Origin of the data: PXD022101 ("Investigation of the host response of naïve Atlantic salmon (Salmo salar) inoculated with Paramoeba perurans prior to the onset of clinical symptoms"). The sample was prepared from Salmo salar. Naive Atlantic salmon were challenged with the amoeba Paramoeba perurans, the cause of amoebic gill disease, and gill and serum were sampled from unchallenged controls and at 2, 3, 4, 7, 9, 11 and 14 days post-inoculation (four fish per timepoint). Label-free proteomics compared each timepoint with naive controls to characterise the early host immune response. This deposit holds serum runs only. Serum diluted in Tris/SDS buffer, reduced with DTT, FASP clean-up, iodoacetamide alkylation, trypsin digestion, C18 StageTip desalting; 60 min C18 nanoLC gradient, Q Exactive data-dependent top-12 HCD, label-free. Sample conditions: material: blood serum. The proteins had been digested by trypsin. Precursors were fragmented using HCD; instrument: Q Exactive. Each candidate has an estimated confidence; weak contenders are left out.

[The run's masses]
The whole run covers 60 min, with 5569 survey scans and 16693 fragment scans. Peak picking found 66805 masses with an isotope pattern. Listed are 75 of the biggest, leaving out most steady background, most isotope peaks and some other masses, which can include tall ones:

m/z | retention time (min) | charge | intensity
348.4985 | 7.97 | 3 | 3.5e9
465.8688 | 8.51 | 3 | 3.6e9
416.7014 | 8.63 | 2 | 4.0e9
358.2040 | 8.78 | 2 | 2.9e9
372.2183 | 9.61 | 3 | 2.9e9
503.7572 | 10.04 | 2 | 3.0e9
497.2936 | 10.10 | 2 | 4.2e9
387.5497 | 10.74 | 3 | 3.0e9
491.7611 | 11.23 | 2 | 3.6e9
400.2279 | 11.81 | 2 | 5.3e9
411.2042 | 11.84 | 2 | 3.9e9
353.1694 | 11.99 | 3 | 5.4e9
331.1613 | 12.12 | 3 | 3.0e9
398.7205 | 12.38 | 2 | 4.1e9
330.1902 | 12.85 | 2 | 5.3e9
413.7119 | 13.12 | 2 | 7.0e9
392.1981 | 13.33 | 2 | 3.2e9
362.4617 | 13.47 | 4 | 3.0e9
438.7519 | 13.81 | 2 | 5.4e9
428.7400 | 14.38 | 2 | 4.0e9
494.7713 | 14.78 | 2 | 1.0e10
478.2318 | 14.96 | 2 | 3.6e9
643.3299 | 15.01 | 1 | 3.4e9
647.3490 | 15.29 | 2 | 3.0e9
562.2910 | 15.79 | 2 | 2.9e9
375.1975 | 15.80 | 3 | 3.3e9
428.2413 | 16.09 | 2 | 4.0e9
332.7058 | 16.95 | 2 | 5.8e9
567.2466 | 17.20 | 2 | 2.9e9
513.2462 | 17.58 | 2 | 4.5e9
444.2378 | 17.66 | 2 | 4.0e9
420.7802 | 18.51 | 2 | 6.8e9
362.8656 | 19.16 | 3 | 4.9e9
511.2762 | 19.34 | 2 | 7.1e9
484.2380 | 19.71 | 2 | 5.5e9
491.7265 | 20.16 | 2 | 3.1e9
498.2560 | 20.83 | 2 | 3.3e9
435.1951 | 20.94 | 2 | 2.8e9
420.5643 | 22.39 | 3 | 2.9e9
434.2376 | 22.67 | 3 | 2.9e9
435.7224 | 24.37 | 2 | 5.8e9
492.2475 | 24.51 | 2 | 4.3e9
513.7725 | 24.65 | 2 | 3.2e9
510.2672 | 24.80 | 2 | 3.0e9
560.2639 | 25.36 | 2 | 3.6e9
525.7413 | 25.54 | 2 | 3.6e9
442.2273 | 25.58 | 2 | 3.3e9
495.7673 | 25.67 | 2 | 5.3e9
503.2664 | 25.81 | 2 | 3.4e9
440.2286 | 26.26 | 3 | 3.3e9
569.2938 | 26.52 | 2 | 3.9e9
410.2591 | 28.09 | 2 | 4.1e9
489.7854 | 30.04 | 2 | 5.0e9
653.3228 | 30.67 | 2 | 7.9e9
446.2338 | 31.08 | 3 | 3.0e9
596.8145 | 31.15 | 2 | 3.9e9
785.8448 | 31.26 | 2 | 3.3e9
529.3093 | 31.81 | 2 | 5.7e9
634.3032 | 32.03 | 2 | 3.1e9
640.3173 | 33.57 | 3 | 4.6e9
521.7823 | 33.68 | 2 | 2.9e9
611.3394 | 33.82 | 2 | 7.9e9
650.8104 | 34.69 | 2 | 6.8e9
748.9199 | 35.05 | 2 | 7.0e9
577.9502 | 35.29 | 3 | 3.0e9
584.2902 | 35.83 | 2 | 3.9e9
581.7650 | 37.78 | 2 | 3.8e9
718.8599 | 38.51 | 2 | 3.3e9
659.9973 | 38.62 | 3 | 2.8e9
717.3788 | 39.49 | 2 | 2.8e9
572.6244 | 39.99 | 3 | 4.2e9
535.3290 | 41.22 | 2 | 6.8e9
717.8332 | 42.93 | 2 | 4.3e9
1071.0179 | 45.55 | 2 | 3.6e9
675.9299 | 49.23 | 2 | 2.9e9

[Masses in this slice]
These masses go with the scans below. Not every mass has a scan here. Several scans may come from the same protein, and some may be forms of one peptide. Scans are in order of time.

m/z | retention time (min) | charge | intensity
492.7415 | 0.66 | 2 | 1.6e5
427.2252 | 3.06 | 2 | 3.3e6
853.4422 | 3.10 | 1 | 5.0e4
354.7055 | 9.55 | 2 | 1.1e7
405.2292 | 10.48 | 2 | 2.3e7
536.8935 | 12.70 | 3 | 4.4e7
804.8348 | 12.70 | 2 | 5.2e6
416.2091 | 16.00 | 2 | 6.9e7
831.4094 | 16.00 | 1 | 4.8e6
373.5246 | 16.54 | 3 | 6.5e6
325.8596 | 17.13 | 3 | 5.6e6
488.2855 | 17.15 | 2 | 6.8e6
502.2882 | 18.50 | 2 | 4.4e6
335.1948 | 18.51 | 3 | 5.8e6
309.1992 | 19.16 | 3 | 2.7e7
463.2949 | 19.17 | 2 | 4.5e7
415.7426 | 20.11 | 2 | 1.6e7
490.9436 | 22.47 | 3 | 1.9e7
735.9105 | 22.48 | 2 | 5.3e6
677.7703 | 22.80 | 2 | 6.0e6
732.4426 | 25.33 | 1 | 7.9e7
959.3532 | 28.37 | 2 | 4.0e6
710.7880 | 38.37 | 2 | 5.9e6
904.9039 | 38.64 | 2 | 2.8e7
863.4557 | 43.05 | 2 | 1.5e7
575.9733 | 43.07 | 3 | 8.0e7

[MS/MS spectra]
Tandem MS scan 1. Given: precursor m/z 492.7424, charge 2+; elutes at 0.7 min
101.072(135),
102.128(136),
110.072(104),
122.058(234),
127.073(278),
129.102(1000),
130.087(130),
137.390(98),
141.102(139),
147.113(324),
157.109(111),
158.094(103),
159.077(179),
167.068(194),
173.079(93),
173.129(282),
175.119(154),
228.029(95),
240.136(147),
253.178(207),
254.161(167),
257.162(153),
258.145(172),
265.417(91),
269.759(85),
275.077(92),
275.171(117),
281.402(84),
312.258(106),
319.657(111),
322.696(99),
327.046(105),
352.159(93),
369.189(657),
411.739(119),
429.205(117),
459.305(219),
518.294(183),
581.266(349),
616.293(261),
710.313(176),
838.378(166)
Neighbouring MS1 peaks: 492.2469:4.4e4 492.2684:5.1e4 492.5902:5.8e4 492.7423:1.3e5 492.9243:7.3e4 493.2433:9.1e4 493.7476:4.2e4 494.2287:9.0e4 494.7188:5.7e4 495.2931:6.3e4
Peptide call: RPDPDEQK 99%
Annotated peaks:
129.10  y1-H2O
369.19  b3
581.27  b5
147.11  y1
616.29  y5
710.31  b6
258.15  y2-NH3
254.16  b2
838.38  b7
257.16  y2-H2O
101.07  immonium Q
130.09  y1-NH3
275.17  y2
352.16  b3-NH3

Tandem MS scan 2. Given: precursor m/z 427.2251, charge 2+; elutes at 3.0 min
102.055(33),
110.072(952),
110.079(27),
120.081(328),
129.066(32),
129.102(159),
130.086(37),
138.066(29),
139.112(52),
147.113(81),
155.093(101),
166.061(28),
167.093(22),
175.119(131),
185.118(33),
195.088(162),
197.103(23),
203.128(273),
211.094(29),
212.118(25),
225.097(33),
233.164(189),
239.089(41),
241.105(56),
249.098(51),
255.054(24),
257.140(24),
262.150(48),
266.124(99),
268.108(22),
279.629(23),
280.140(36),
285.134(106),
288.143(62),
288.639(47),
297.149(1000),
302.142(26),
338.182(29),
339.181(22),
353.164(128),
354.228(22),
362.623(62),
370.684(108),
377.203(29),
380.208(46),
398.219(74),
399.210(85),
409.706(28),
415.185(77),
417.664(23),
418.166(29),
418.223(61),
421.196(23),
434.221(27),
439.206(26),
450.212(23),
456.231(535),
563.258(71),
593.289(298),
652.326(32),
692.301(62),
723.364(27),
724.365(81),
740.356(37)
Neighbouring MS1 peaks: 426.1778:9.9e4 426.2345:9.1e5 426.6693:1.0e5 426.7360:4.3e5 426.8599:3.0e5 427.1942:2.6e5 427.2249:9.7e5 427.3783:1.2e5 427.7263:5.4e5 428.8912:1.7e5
Peptide call: LFHGHSR 99%
Annotated peaks:
297.15  y5++
110.07  immonium H
456.23  y4
120.08  immonium F
593.29  y5
233.16  a2
195.09  int. HG
175.12  y1
370.68  y6++
285.13  int. FH
399.21  y3
398.22  b3
288.14  y5-H2O++
418.22  precursor-H2O++
262.15  y2
380.21  b3-H2O
740.36  y6
225.10  int. HS
439.21  y4-NH3
257.14  int. FH-CO
197.10  int. HS-CO
167.09  int. HG-CO

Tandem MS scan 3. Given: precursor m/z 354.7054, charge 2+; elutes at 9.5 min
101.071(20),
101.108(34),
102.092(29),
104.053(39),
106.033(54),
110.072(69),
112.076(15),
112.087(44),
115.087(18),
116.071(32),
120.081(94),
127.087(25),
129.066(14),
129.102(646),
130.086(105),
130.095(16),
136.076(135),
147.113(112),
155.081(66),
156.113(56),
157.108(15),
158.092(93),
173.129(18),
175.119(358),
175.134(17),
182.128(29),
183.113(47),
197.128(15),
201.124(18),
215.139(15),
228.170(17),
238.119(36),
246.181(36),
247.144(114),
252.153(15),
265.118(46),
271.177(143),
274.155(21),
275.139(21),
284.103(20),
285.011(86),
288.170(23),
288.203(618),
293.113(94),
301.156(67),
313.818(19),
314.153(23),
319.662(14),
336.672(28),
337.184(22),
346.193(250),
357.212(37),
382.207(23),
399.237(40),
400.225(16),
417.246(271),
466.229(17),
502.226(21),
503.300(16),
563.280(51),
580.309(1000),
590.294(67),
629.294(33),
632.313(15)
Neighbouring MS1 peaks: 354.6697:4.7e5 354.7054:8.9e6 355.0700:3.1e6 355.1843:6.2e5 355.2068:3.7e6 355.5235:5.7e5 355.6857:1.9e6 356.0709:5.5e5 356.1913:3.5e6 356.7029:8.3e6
Peptide call: KGASAFK 55%
Annotated peaks:
580.31  y6
129.10  y1-H2O
346.19  precursor-NH3++
147.11  y1
130.09  y1-NH3
120.08  immonium F
563.28  y6-NH3
101.11  a1

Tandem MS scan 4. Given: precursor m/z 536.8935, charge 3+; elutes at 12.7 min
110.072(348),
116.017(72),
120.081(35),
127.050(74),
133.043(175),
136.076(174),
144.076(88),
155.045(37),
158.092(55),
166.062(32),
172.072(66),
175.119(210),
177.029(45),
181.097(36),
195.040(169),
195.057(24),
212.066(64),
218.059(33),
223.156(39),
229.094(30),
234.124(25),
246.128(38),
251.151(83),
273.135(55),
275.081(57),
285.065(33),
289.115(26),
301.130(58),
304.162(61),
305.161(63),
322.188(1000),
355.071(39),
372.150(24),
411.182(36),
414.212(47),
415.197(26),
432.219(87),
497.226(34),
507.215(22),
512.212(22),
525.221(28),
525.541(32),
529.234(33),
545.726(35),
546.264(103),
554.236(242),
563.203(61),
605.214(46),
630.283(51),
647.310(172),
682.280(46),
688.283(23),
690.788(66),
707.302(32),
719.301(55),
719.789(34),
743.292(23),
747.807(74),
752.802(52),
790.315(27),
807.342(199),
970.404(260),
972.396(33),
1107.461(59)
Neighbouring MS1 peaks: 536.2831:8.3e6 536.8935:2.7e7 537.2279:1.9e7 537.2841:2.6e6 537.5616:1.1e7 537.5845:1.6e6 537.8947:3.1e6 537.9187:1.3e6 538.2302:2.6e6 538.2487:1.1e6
Peptide call: NGGC[Carbamidomethyl]LHYC[Carbamidomethyl]TNQER 99%
Annotated peaks:
110.07  immonium H
970.40  y7
554.24  y8++
175.12  y1
807.34  y6
133.04  immonium C(cam)
136.08  immonium Y
647.31  y5
546.26  y4
144.08  a2
432.22  y3
251.15  int. LH
747.81  y12++
690.79  y10++
172.07  b2
212.07  b3-NH3
304.16  y2
1107.46  y8
301.13  int. HY
275.08  int. GGC[Carbamidomethyl]
273.14  int. HY-CO
158.09  y1-NH3
719.30  y11++
630.28  y5-NH3
414.21  y3-H2O
682.28  y10-NH3++
223.16  int. LH-CO
155.05  b2-NH3
411.18  int. C[Carbamidomethyl]LH
545.73  y8-NH3++
218.06  int. GC[Carbamidomethyl]
529.23  y4-NH3
229.09  b3
790.32  y6-NH3
415.20  y3-NH3
372.15  int. NQE

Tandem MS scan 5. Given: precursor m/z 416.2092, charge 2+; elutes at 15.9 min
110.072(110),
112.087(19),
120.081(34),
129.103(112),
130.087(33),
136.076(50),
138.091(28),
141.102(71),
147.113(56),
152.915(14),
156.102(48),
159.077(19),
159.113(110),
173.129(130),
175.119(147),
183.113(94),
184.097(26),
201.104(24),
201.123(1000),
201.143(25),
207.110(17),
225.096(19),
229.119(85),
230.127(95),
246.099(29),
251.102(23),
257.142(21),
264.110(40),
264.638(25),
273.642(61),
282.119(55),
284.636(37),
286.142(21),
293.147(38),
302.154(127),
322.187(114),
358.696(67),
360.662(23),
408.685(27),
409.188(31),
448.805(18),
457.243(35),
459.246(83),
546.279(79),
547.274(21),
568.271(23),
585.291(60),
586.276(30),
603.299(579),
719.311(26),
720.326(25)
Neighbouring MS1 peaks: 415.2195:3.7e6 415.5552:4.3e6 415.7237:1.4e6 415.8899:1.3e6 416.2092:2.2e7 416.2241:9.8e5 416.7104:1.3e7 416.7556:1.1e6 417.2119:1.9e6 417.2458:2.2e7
Peptide call: DLGSHFR 99%
Annotated peaks:
201.12  a2
603.30  y5
175.12  y1
302.15  y5++
322.19  y2
110.07  immonium H
229.12  b2
459.25  y3
546.28  y4
358.70  y6++
273.64  y4++
585.29  y5-H2O
282.12  int. GSH
264.11  int. GSH-H2O
293.15  y5-H2O++
120.08  immonium F
586.28  y5-NH3
264.64  y4-H2O++
286.14  b3
112.09  immonium R-NH3

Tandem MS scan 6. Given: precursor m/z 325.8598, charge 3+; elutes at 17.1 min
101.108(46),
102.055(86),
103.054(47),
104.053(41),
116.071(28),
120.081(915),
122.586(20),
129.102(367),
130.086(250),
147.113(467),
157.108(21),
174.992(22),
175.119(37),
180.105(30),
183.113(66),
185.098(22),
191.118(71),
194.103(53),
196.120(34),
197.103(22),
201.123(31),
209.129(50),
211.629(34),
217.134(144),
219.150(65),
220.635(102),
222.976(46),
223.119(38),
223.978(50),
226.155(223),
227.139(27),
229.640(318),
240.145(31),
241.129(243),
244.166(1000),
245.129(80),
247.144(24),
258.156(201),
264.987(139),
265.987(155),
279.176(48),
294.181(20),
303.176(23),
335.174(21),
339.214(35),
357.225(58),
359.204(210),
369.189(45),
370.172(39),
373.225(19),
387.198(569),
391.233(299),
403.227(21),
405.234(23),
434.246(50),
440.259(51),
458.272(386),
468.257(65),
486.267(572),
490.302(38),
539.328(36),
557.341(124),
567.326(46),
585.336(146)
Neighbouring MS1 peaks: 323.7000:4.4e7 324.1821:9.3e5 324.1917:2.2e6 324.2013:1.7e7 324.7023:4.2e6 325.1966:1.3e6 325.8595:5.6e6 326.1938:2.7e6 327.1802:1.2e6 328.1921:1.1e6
Peptide call: TREVVFPK 99%
Annotated peaks:
244.17  y2
120.08  immonium F
486.27  b4
387.20  b3
147.11  y1
458.27  a4
129.10  y1-H2O
391.23  y3
130.09  y1-NH3
241.13  b2-NH3
226.16  y2-H2O
359.20  a3
258.16  b2
585.34  b5
217.13  int. FP-CO
557.34  a5
102.06  immonium E
245.13  int. FP
219.15  int. VF-CO
468.26  b4-H2O
194.10  b3++
567.33  b5-H2O
101.11  immonium K
369.19  b3-H2O
370.17  b3-NH3
490.30  y4
196.12  y3++
240.15  b2-H2O
227.14  y2-NH3
247.14  int. VF
185.10  b3-H2O++
122.59  y2++
373.23  y3-H2O

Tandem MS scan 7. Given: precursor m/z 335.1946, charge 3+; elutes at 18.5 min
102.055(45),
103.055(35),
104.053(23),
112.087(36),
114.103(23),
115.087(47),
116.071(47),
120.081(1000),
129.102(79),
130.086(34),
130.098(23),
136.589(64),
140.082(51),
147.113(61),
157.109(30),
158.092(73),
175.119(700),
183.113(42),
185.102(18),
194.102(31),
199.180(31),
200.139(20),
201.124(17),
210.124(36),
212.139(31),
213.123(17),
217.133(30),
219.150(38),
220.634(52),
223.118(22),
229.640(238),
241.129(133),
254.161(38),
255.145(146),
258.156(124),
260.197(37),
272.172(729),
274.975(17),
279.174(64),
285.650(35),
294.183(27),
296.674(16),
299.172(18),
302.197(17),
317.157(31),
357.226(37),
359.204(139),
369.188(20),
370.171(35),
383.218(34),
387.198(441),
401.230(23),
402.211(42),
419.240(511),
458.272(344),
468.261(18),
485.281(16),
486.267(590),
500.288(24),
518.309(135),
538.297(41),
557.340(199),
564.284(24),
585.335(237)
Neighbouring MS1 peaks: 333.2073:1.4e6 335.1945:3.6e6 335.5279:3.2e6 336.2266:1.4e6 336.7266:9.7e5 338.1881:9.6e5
Peptide call: TREVVFPR 99%
Annotated peaks:
120.08  immonium F
272.17  y2
175.12  y1
486.27  b4
419.24  y3
387.20  b3
458.27  a4
585.34  b5
557.34  a5
255.15  y2-NH3
359.20  a3
518.31  y4
241.13  b2-NH3
258.16  b2
158.09  y1-NH3
136.59  y2++
102.06  immonium E
402.21  y3-NH3
254.16  y2-H2O
112.09  immonium R-NH3
210.12  y3++
370.17  b3-NH3
194.10  b3++
157.11  y1-H2O
401.23  y3-H2O
369.19  b3-H2O
468.26  b4-H2O

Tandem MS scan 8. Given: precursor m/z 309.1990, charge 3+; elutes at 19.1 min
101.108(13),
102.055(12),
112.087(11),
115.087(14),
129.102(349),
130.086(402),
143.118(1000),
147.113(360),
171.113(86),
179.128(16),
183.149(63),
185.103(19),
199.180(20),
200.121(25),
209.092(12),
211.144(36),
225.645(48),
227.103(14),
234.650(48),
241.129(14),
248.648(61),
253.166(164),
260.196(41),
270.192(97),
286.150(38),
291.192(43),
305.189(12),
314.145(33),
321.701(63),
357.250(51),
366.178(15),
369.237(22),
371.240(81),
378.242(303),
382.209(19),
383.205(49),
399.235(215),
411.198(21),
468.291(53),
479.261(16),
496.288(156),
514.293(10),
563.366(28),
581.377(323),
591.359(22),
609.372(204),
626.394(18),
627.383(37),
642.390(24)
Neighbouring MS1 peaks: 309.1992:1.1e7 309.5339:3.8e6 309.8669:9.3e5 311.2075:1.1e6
Peptide call: GLIREPLK 99%
Annotated peaks:
143.12  a2
130.09  y1-NH3
147.11  y1
129.10  y1-H2O
378.24  y6++
399.24  int. IRE
496.29  int. IREP
270.19  int. IR
171.11  b2
183.15  int. PL-CO
321.70  y5++
357.25  y3
383.21  int. REP
260.20  y2
286.15  int. RE
211.14  int. PL
642.39  y5
369.24  y6-H2O++
179.13  y3++
227.10  int. EP
101.11  immonium K
209.09  int. EP-H2O
102.06  immonium E
112.09  immonium R-NH3

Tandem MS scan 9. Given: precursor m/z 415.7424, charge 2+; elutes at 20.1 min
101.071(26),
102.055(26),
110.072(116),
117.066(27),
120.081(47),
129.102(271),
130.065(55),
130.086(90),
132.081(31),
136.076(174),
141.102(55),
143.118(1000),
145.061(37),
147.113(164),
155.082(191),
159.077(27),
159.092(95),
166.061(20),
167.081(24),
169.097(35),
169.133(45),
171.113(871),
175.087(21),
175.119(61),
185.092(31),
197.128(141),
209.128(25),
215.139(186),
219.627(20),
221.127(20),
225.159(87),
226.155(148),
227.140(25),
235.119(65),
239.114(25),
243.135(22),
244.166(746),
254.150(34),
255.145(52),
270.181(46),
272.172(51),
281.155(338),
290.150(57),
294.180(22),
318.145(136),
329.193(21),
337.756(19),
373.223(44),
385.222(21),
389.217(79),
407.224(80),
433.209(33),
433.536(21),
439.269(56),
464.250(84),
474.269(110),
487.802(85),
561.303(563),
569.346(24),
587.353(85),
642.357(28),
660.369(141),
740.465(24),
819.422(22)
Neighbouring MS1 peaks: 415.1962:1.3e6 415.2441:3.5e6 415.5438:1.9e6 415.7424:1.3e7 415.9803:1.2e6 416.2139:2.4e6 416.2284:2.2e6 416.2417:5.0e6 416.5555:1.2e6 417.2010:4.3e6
Peptide call: AVVPGYPK 99%
Annotated peaks:
143.12  a2
171.11  b2
244.17  y2
561.30  y5
281.16  y5++
129.10  y1-H2O
155.08  int. PG
136.08  immonium Y
147.11  y1
226.16  y2-H2O
197.13  int. VP
660.37  y6
318.15  int. PGY
130.09  y1-NH3
464.25  y4
407.22  y3
389.22  y3-H2O
270.18  b3
169.13  int. VP-CO
254.15  int. VPG
227.14  y2-NH3

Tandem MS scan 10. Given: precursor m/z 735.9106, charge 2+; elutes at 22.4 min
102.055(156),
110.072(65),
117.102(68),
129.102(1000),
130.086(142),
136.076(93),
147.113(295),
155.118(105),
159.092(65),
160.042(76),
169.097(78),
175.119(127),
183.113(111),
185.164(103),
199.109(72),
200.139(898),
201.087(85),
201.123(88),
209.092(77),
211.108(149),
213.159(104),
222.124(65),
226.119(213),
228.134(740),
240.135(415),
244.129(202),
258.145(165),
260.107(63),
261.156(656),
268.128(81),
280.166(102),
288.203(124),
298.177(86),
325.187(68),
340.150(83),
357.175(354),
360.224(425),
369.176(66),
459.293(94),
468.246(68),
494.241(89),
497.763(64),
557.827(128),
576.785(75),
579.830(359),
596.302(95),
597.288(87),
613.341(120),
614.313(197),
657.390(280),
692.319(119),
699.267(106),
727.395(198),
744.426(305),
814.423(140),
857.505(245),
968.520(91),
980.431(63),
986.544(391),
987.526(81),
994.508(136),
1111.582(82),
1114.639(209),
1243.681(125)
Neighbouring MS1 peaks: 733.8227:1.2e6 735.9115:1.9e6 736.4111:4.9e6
Peptide call: NLEKEISPTVVNK 99%
Annotated peaks:
129.10  y1-H2O
200.14  a2
228.13  b2
261.16  y2
360.22  y3
240.14  int. EK-H2O
986.54  y9
357.18  b3
744.43  y7
147.11  y1
657.39  y6
857.51  y8
1114.64  y10
244.13  y2-NH3
727.40  b6
614.31  b5
258.15  int. EK
102.06  immonium E
211.11  b2-NH3
130.09  y1-NH3
814.42  b7
994.51  b9-H2O
557.83  y10++
1243.68  y11
613.34  y11-H2O++
183.11  int. IS-H2O
280.17  int. ISP-H2O
596.30  b5-H2O
459.29  y4
201.12  int. IS
597.29  b5-NH3
298.18  int. ISP
340.15  b3-NH3
1111.58  b10
199.11  int. PT
468.25  b4-NH3
497.76  b9-H2O++

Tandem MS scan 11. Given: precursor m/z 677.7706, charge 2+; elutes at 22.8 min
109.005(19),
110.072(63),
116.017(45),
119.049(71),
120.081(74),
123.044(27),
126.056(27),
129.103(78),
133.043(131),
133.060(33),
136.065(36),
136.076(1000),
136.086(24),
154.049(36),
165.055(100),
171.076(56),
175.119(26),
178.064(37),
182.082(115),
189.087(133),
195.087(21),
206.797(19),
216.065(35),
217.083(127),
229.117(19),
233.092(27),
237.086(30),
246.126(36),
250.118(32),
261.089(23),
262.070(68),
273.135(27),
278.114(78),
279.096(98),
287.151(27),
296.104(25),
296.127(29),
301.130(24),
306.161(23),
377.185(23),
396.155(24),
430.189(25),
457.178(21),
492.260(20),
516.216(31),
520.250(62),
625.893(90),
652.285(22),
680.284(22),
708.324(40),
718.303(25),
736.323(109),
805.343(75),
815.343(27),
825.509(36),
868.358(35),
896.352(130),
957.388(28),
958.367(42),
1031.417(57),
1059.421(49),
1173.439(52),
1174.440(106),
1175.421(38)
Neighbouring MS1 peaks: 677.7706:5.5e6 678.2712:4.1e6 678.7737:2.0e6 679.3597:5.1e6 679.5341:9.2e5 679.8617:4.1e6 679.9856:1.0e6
Peptide call: SEFRSEC[Carbamidomethyl]YNY 99%
Annotated peaks:
136.08  immonium Y
189.09  a2
133.04  immonium C(cam)
896.35  b7
217.08  b2
182.08  y1
736.32  b6
279.10  y2-NH3
278.11  y2-H2O
120.08  immonium F
520.25  b4
1059.42  b8
868.36  a7
296.13  y2
718.30  b6-H2O
492.26  a4

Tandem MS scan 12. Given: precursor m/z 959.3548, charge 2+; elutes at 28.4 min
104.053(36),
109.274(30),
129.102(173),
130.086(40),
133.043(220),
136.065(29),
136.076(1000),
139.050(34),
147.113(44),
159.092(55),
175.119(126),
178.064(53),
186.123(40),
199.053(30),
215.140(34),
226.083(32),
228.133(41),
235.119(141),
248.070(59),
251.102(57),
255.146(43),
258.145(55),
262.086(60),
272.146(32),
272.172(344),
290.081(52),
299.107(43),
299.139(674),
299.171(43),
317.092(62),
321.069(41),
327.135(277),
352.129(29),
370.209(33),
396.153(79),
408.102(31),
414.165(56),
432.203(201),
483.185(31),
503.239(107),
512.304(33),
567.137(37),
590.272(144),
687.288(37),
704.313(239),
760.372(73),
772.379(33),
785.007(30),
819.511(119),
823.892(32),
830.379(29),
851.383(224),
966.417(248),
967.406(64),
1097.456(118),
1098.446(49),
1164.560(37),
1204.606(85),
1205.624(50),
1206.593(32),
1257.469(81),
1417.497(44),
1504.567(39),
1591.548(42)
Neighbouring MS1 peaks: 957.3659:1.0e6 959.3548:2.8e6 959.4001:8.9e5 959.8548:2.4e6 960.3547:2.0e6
Peptide call: YYSSC[Carbamidomethyl]C[Carbamidomethyl]MDFNSAC[Carbamidomethyl]PR 99%
Annotated peaks:
136.08  immonium Y
299.14  a2
272.17  y2
327.14  b2
966.42  y8
704.31  y6
851.38  y7
133.04  immonium C(cam)
432.20  y3
590.27  y5
175.12  y1
1097.46  y9
503.24  y4
1257.47  y10
396.15  b3-H2O
248.07  int. SC[Carbamidomethyl]
251.10  int. YS
414.17  b3
1417.50  y11
255.15  y2-NH3
321.07  int. C[Carbamidomethyl]C[Carbamidomethyl]
687.29  y6-NH3
567.14  int. C[Carbamidomethyl]C[Carbamidomethyl]MD
104.05  immonium M
408.10  int. SC[Carbamidomethyl]C[Carbamidomethyl]
483.19  b4-H2O

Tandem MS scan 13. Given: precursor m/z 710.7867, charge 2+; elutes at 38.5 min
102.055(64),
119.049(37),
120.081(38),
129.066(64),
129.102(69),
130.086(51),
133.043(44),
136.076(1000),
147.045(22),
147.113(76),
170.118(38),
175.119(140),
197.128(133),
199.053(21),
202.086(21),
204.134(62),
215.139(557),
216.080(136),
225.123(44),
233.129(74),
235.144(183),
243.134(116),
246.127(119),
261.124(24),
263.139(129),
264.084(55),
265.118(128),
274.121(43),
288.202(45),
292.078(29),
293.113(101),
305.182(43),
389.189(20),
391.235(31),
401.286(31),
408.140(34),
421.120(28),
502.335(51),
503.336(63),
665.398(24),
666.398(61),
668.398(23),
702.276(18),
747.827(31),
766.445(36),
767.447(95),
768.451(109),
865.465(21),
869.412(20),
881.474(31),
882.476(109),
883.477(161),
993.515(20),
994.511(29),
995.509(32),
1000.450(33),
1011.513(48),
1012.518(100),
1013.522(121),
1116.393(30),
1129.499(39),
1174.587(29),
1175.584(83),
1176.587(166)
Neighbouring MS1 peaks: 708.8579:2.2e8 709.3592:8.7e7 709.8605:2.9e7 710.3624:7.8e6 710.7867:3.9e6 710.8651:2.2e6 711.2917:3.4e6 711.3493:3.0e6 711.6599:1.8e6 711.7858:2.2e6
Peptide call: no confident match

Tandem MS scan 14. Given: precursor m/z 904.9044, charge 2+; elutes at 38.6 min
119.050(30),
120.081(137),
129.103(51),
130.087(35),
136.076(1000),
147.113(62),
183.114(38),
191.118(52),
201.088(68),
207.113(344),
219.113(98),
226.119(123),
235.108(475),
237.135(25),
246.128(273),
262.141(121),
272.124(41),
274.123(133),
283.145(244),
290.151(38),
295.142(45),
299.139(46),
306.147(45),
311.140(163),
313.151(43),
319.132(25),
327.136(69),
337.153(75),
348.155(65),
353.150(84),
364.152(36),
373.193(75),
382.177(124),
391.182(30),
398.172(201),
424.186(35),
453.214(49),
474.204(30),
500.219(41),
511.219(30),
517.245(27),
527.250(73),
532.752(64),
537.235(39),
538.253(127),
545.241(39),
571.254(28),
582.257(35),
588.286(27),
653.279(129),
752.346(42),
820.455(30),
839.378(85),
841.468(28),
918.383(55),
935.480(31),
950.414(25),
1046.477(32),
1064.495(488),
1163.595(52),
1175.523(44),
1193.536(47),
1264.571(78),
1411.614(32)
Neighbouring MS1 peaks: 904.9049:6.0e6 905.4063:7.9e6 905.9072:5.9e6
Peptide call: AYYFAEPQSVDFEDK 99%
Annotated peaks:
136.08  immonium Y
1064.50  y9
235.11  b2
207.11  a2
283.15  int. YF-CO
398.17  b3
311.14  int. YF
120.08  immonium F
653.28  y5
538.25  y4
382.18  int. YFA
226.12  int. PQ
262.14  y2
219.11  int. FA
839.38  y7
1264.57  y11
527.25  int. PQSVD
327.14  int. YY
201.09  int. AE
348.16  int. FAE
532.75  y9++
147.11  y1
191.12  int. FA-CO
129.10  y1-H2O
1193.54  y10
299.14  int. YY-CO
295.14  int. PQS-H2O
1175.52  y10-H2O
313.15  int. PQS
752.35  y6
545.24  b4
130.09  y1-NH3
1046.48  y9-H2O
511.22  int. YFAE
391.18  y3
474.20  int. YYF
517.25  a4
950.41  y8-NH3

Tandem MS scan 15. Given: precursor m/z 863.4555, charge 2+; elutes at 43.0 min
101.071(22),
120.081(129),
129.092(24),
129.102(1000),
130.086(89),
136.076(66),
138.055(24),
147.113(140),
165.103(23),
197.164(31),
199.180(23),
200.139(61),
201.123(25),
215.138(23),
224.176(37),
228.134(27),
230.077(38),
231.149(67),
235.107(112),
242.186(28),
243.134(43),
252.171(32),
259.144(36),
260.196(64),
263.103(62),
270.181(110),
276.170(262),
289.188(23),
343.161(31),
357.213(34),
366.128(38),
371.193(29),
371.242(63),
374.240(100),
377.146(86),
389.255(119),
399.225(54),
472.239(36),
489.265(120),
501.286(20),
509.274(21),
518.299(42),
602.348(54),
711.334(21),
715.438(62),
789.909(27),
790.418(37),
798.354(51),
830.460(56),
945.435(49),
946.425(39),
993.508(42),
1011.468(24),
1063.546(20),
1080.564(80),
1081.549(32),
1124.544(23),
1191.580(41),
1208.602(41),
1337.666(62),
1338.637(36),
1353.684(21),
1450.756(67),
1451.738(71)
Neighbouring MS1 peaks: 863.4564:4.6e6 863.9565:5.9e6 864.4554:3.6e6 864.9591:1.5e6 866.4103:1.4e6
Peptide call: FKLEQSYDLIDNLK 99%
Annotated peaks:
129.10  y1-H2O
276.17  b2
147.11  y1
120.08  immonium F
489.27  y4
389.26  b3
374.24  y3
130.09  y1-NH3
1080.56  y9
1450.76  y12
136.08  immonium Y
260.20  y2
371.24  b3-H2O
1337.67  y11
715.44  y6
200.14  int. NL-CO
830.46  y7
602.35  y5
243.13  int. LE
993.51  y8
518.30  b4
1191.58  y10-NH3
1208.60  y10
230.08  int. DN
366.13  int. SYD
790.42  b13++
259.14  b2-NH3
472.24  y4-NH3
357.21  y3-NH3
343.16  int. IDN
371.19  int. LEQ
242.19  y2-H2O
789.91  y13++
228.13  int. NL
1011.47  b8
1124.54  b9
215.14  int. LE-CO
101.07  immonium Q
1063.55  y9-NH3

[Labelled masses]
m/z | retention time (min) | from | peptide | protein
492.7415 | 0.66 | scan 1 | RPDPDEQK | FA9
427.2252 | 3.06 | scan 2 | LFHGHSR | a variant or close relative of Heparin cofactor 2 (A0A1S3RLE8)
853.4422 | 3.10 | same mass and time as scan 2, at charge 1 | LFHGHSR | a variant or close relative of Heparin cofactor 2 (A0A1S3RLE8)
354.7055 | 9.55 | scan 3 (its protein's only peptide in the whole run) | KGASAFK (uncertain) | Ankycorbin isoform X1 (A0A1S3LSA8), if the peptide is right (rests on one peptide)
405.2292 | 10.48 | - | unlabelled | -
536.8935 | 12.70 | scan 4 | NGGC[Carbamidomethyl]LHYC[Carbamidomethyl]TNQER | FA9
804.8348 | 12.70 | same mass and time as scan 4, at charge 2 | NGGC[Carbamidomethyl]LHYC[Carbamidomethyl]TNQER | FA9
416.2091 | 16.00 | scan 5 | DLGSHFR | a variant or close relative of Heparin cofactor 2 (A0A1S3RLE8)
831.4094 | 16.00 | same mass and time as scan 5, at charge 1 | DLGSHFR | a variant or close relative of Heparin cofactor 2 (A0A1S3RLE8)
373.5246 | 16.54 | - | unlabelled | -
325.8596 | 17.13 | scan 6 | TREVVFPK | a variant or close relative of Heparin cofactor 2 (A0A1S3RLE8)
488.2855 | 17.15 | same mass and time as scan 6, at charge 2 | TREVVFPK | a variant or close relative of Heparin cofactor 2 (A0A1S3RLE8)
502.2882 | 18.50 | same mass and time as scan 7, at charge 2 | TREVVFPR | Heparin cofactor 2 (A0A1S3RLE8)
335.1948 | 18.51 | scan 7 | TREVVFPR | Heparin cofactor 2 (A0A1S3RLE8)
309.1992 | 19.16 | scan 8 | GLIREPLK | a variant or close relative of Heparin cofactor 2 (A0A1S3RLE8)
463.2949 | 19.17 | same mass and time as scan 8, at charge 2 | GLIREPLK | a variant or close relative of Heparin cofactor 2 (A0A1S3RLE8)
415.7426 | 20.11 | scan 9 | AVVPGYPK | vtnb
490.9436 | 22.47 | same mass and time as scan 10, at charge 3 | NLEKEISPTVVNK | a variant or close relative of Heparin cofactor 2 (A0A1S3RLE8)
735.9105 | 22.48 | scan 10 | NLEKEISPTVVNK | a variant or close relative of Heparin cofactor 2 (A0A1S3RLE8)
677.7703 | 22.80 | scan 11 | SEFRSEC[Carbamidomethyl]YNY | Pentraxin family member (P79905)
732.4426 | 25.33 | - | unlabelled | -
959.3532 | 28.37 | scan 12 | YYSSC[Carbamidomethyl]C[Carbamidomethyl]MDFNSAC[Carbamidomethyl]PR | vtnb
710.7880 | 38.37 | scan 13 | unlabelled | -
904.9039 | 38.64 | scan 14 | AYYFAEPQSVDFEDK | a variant or close relative of Heparin cofactor 2 (A0A1S3RLE8)
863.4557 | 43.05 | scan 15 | FKLEQSYDLIDNLK | Heparin cofactor 2 (A0A1S3RLE8)
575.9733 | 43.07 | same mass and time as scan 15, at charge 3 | FKLEQSYDLIDNLK | Heparin cofactor 2 (A0A1S3RLE8)

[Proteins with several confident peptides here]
- Scans 1 and 4: 2 peptides of Coagulation factor IX (FA9, C0HAI5). These scans cover residues 134-146 and 304-311 of its 485 residues.
- Scans 2, 5, 6, 7, 8, 10, 14 and 15: 8 peptides of Heparin cofactor 2 (LOC106603687, A0A1S3RLE8) or of its close relatives.
- Scans 9 and 12: 2 peptides of Vitronectin b isoform X1 (vtnb, A0ABM3EP01). These scans cover residues 43-57 and 160-167 of its 469 residues.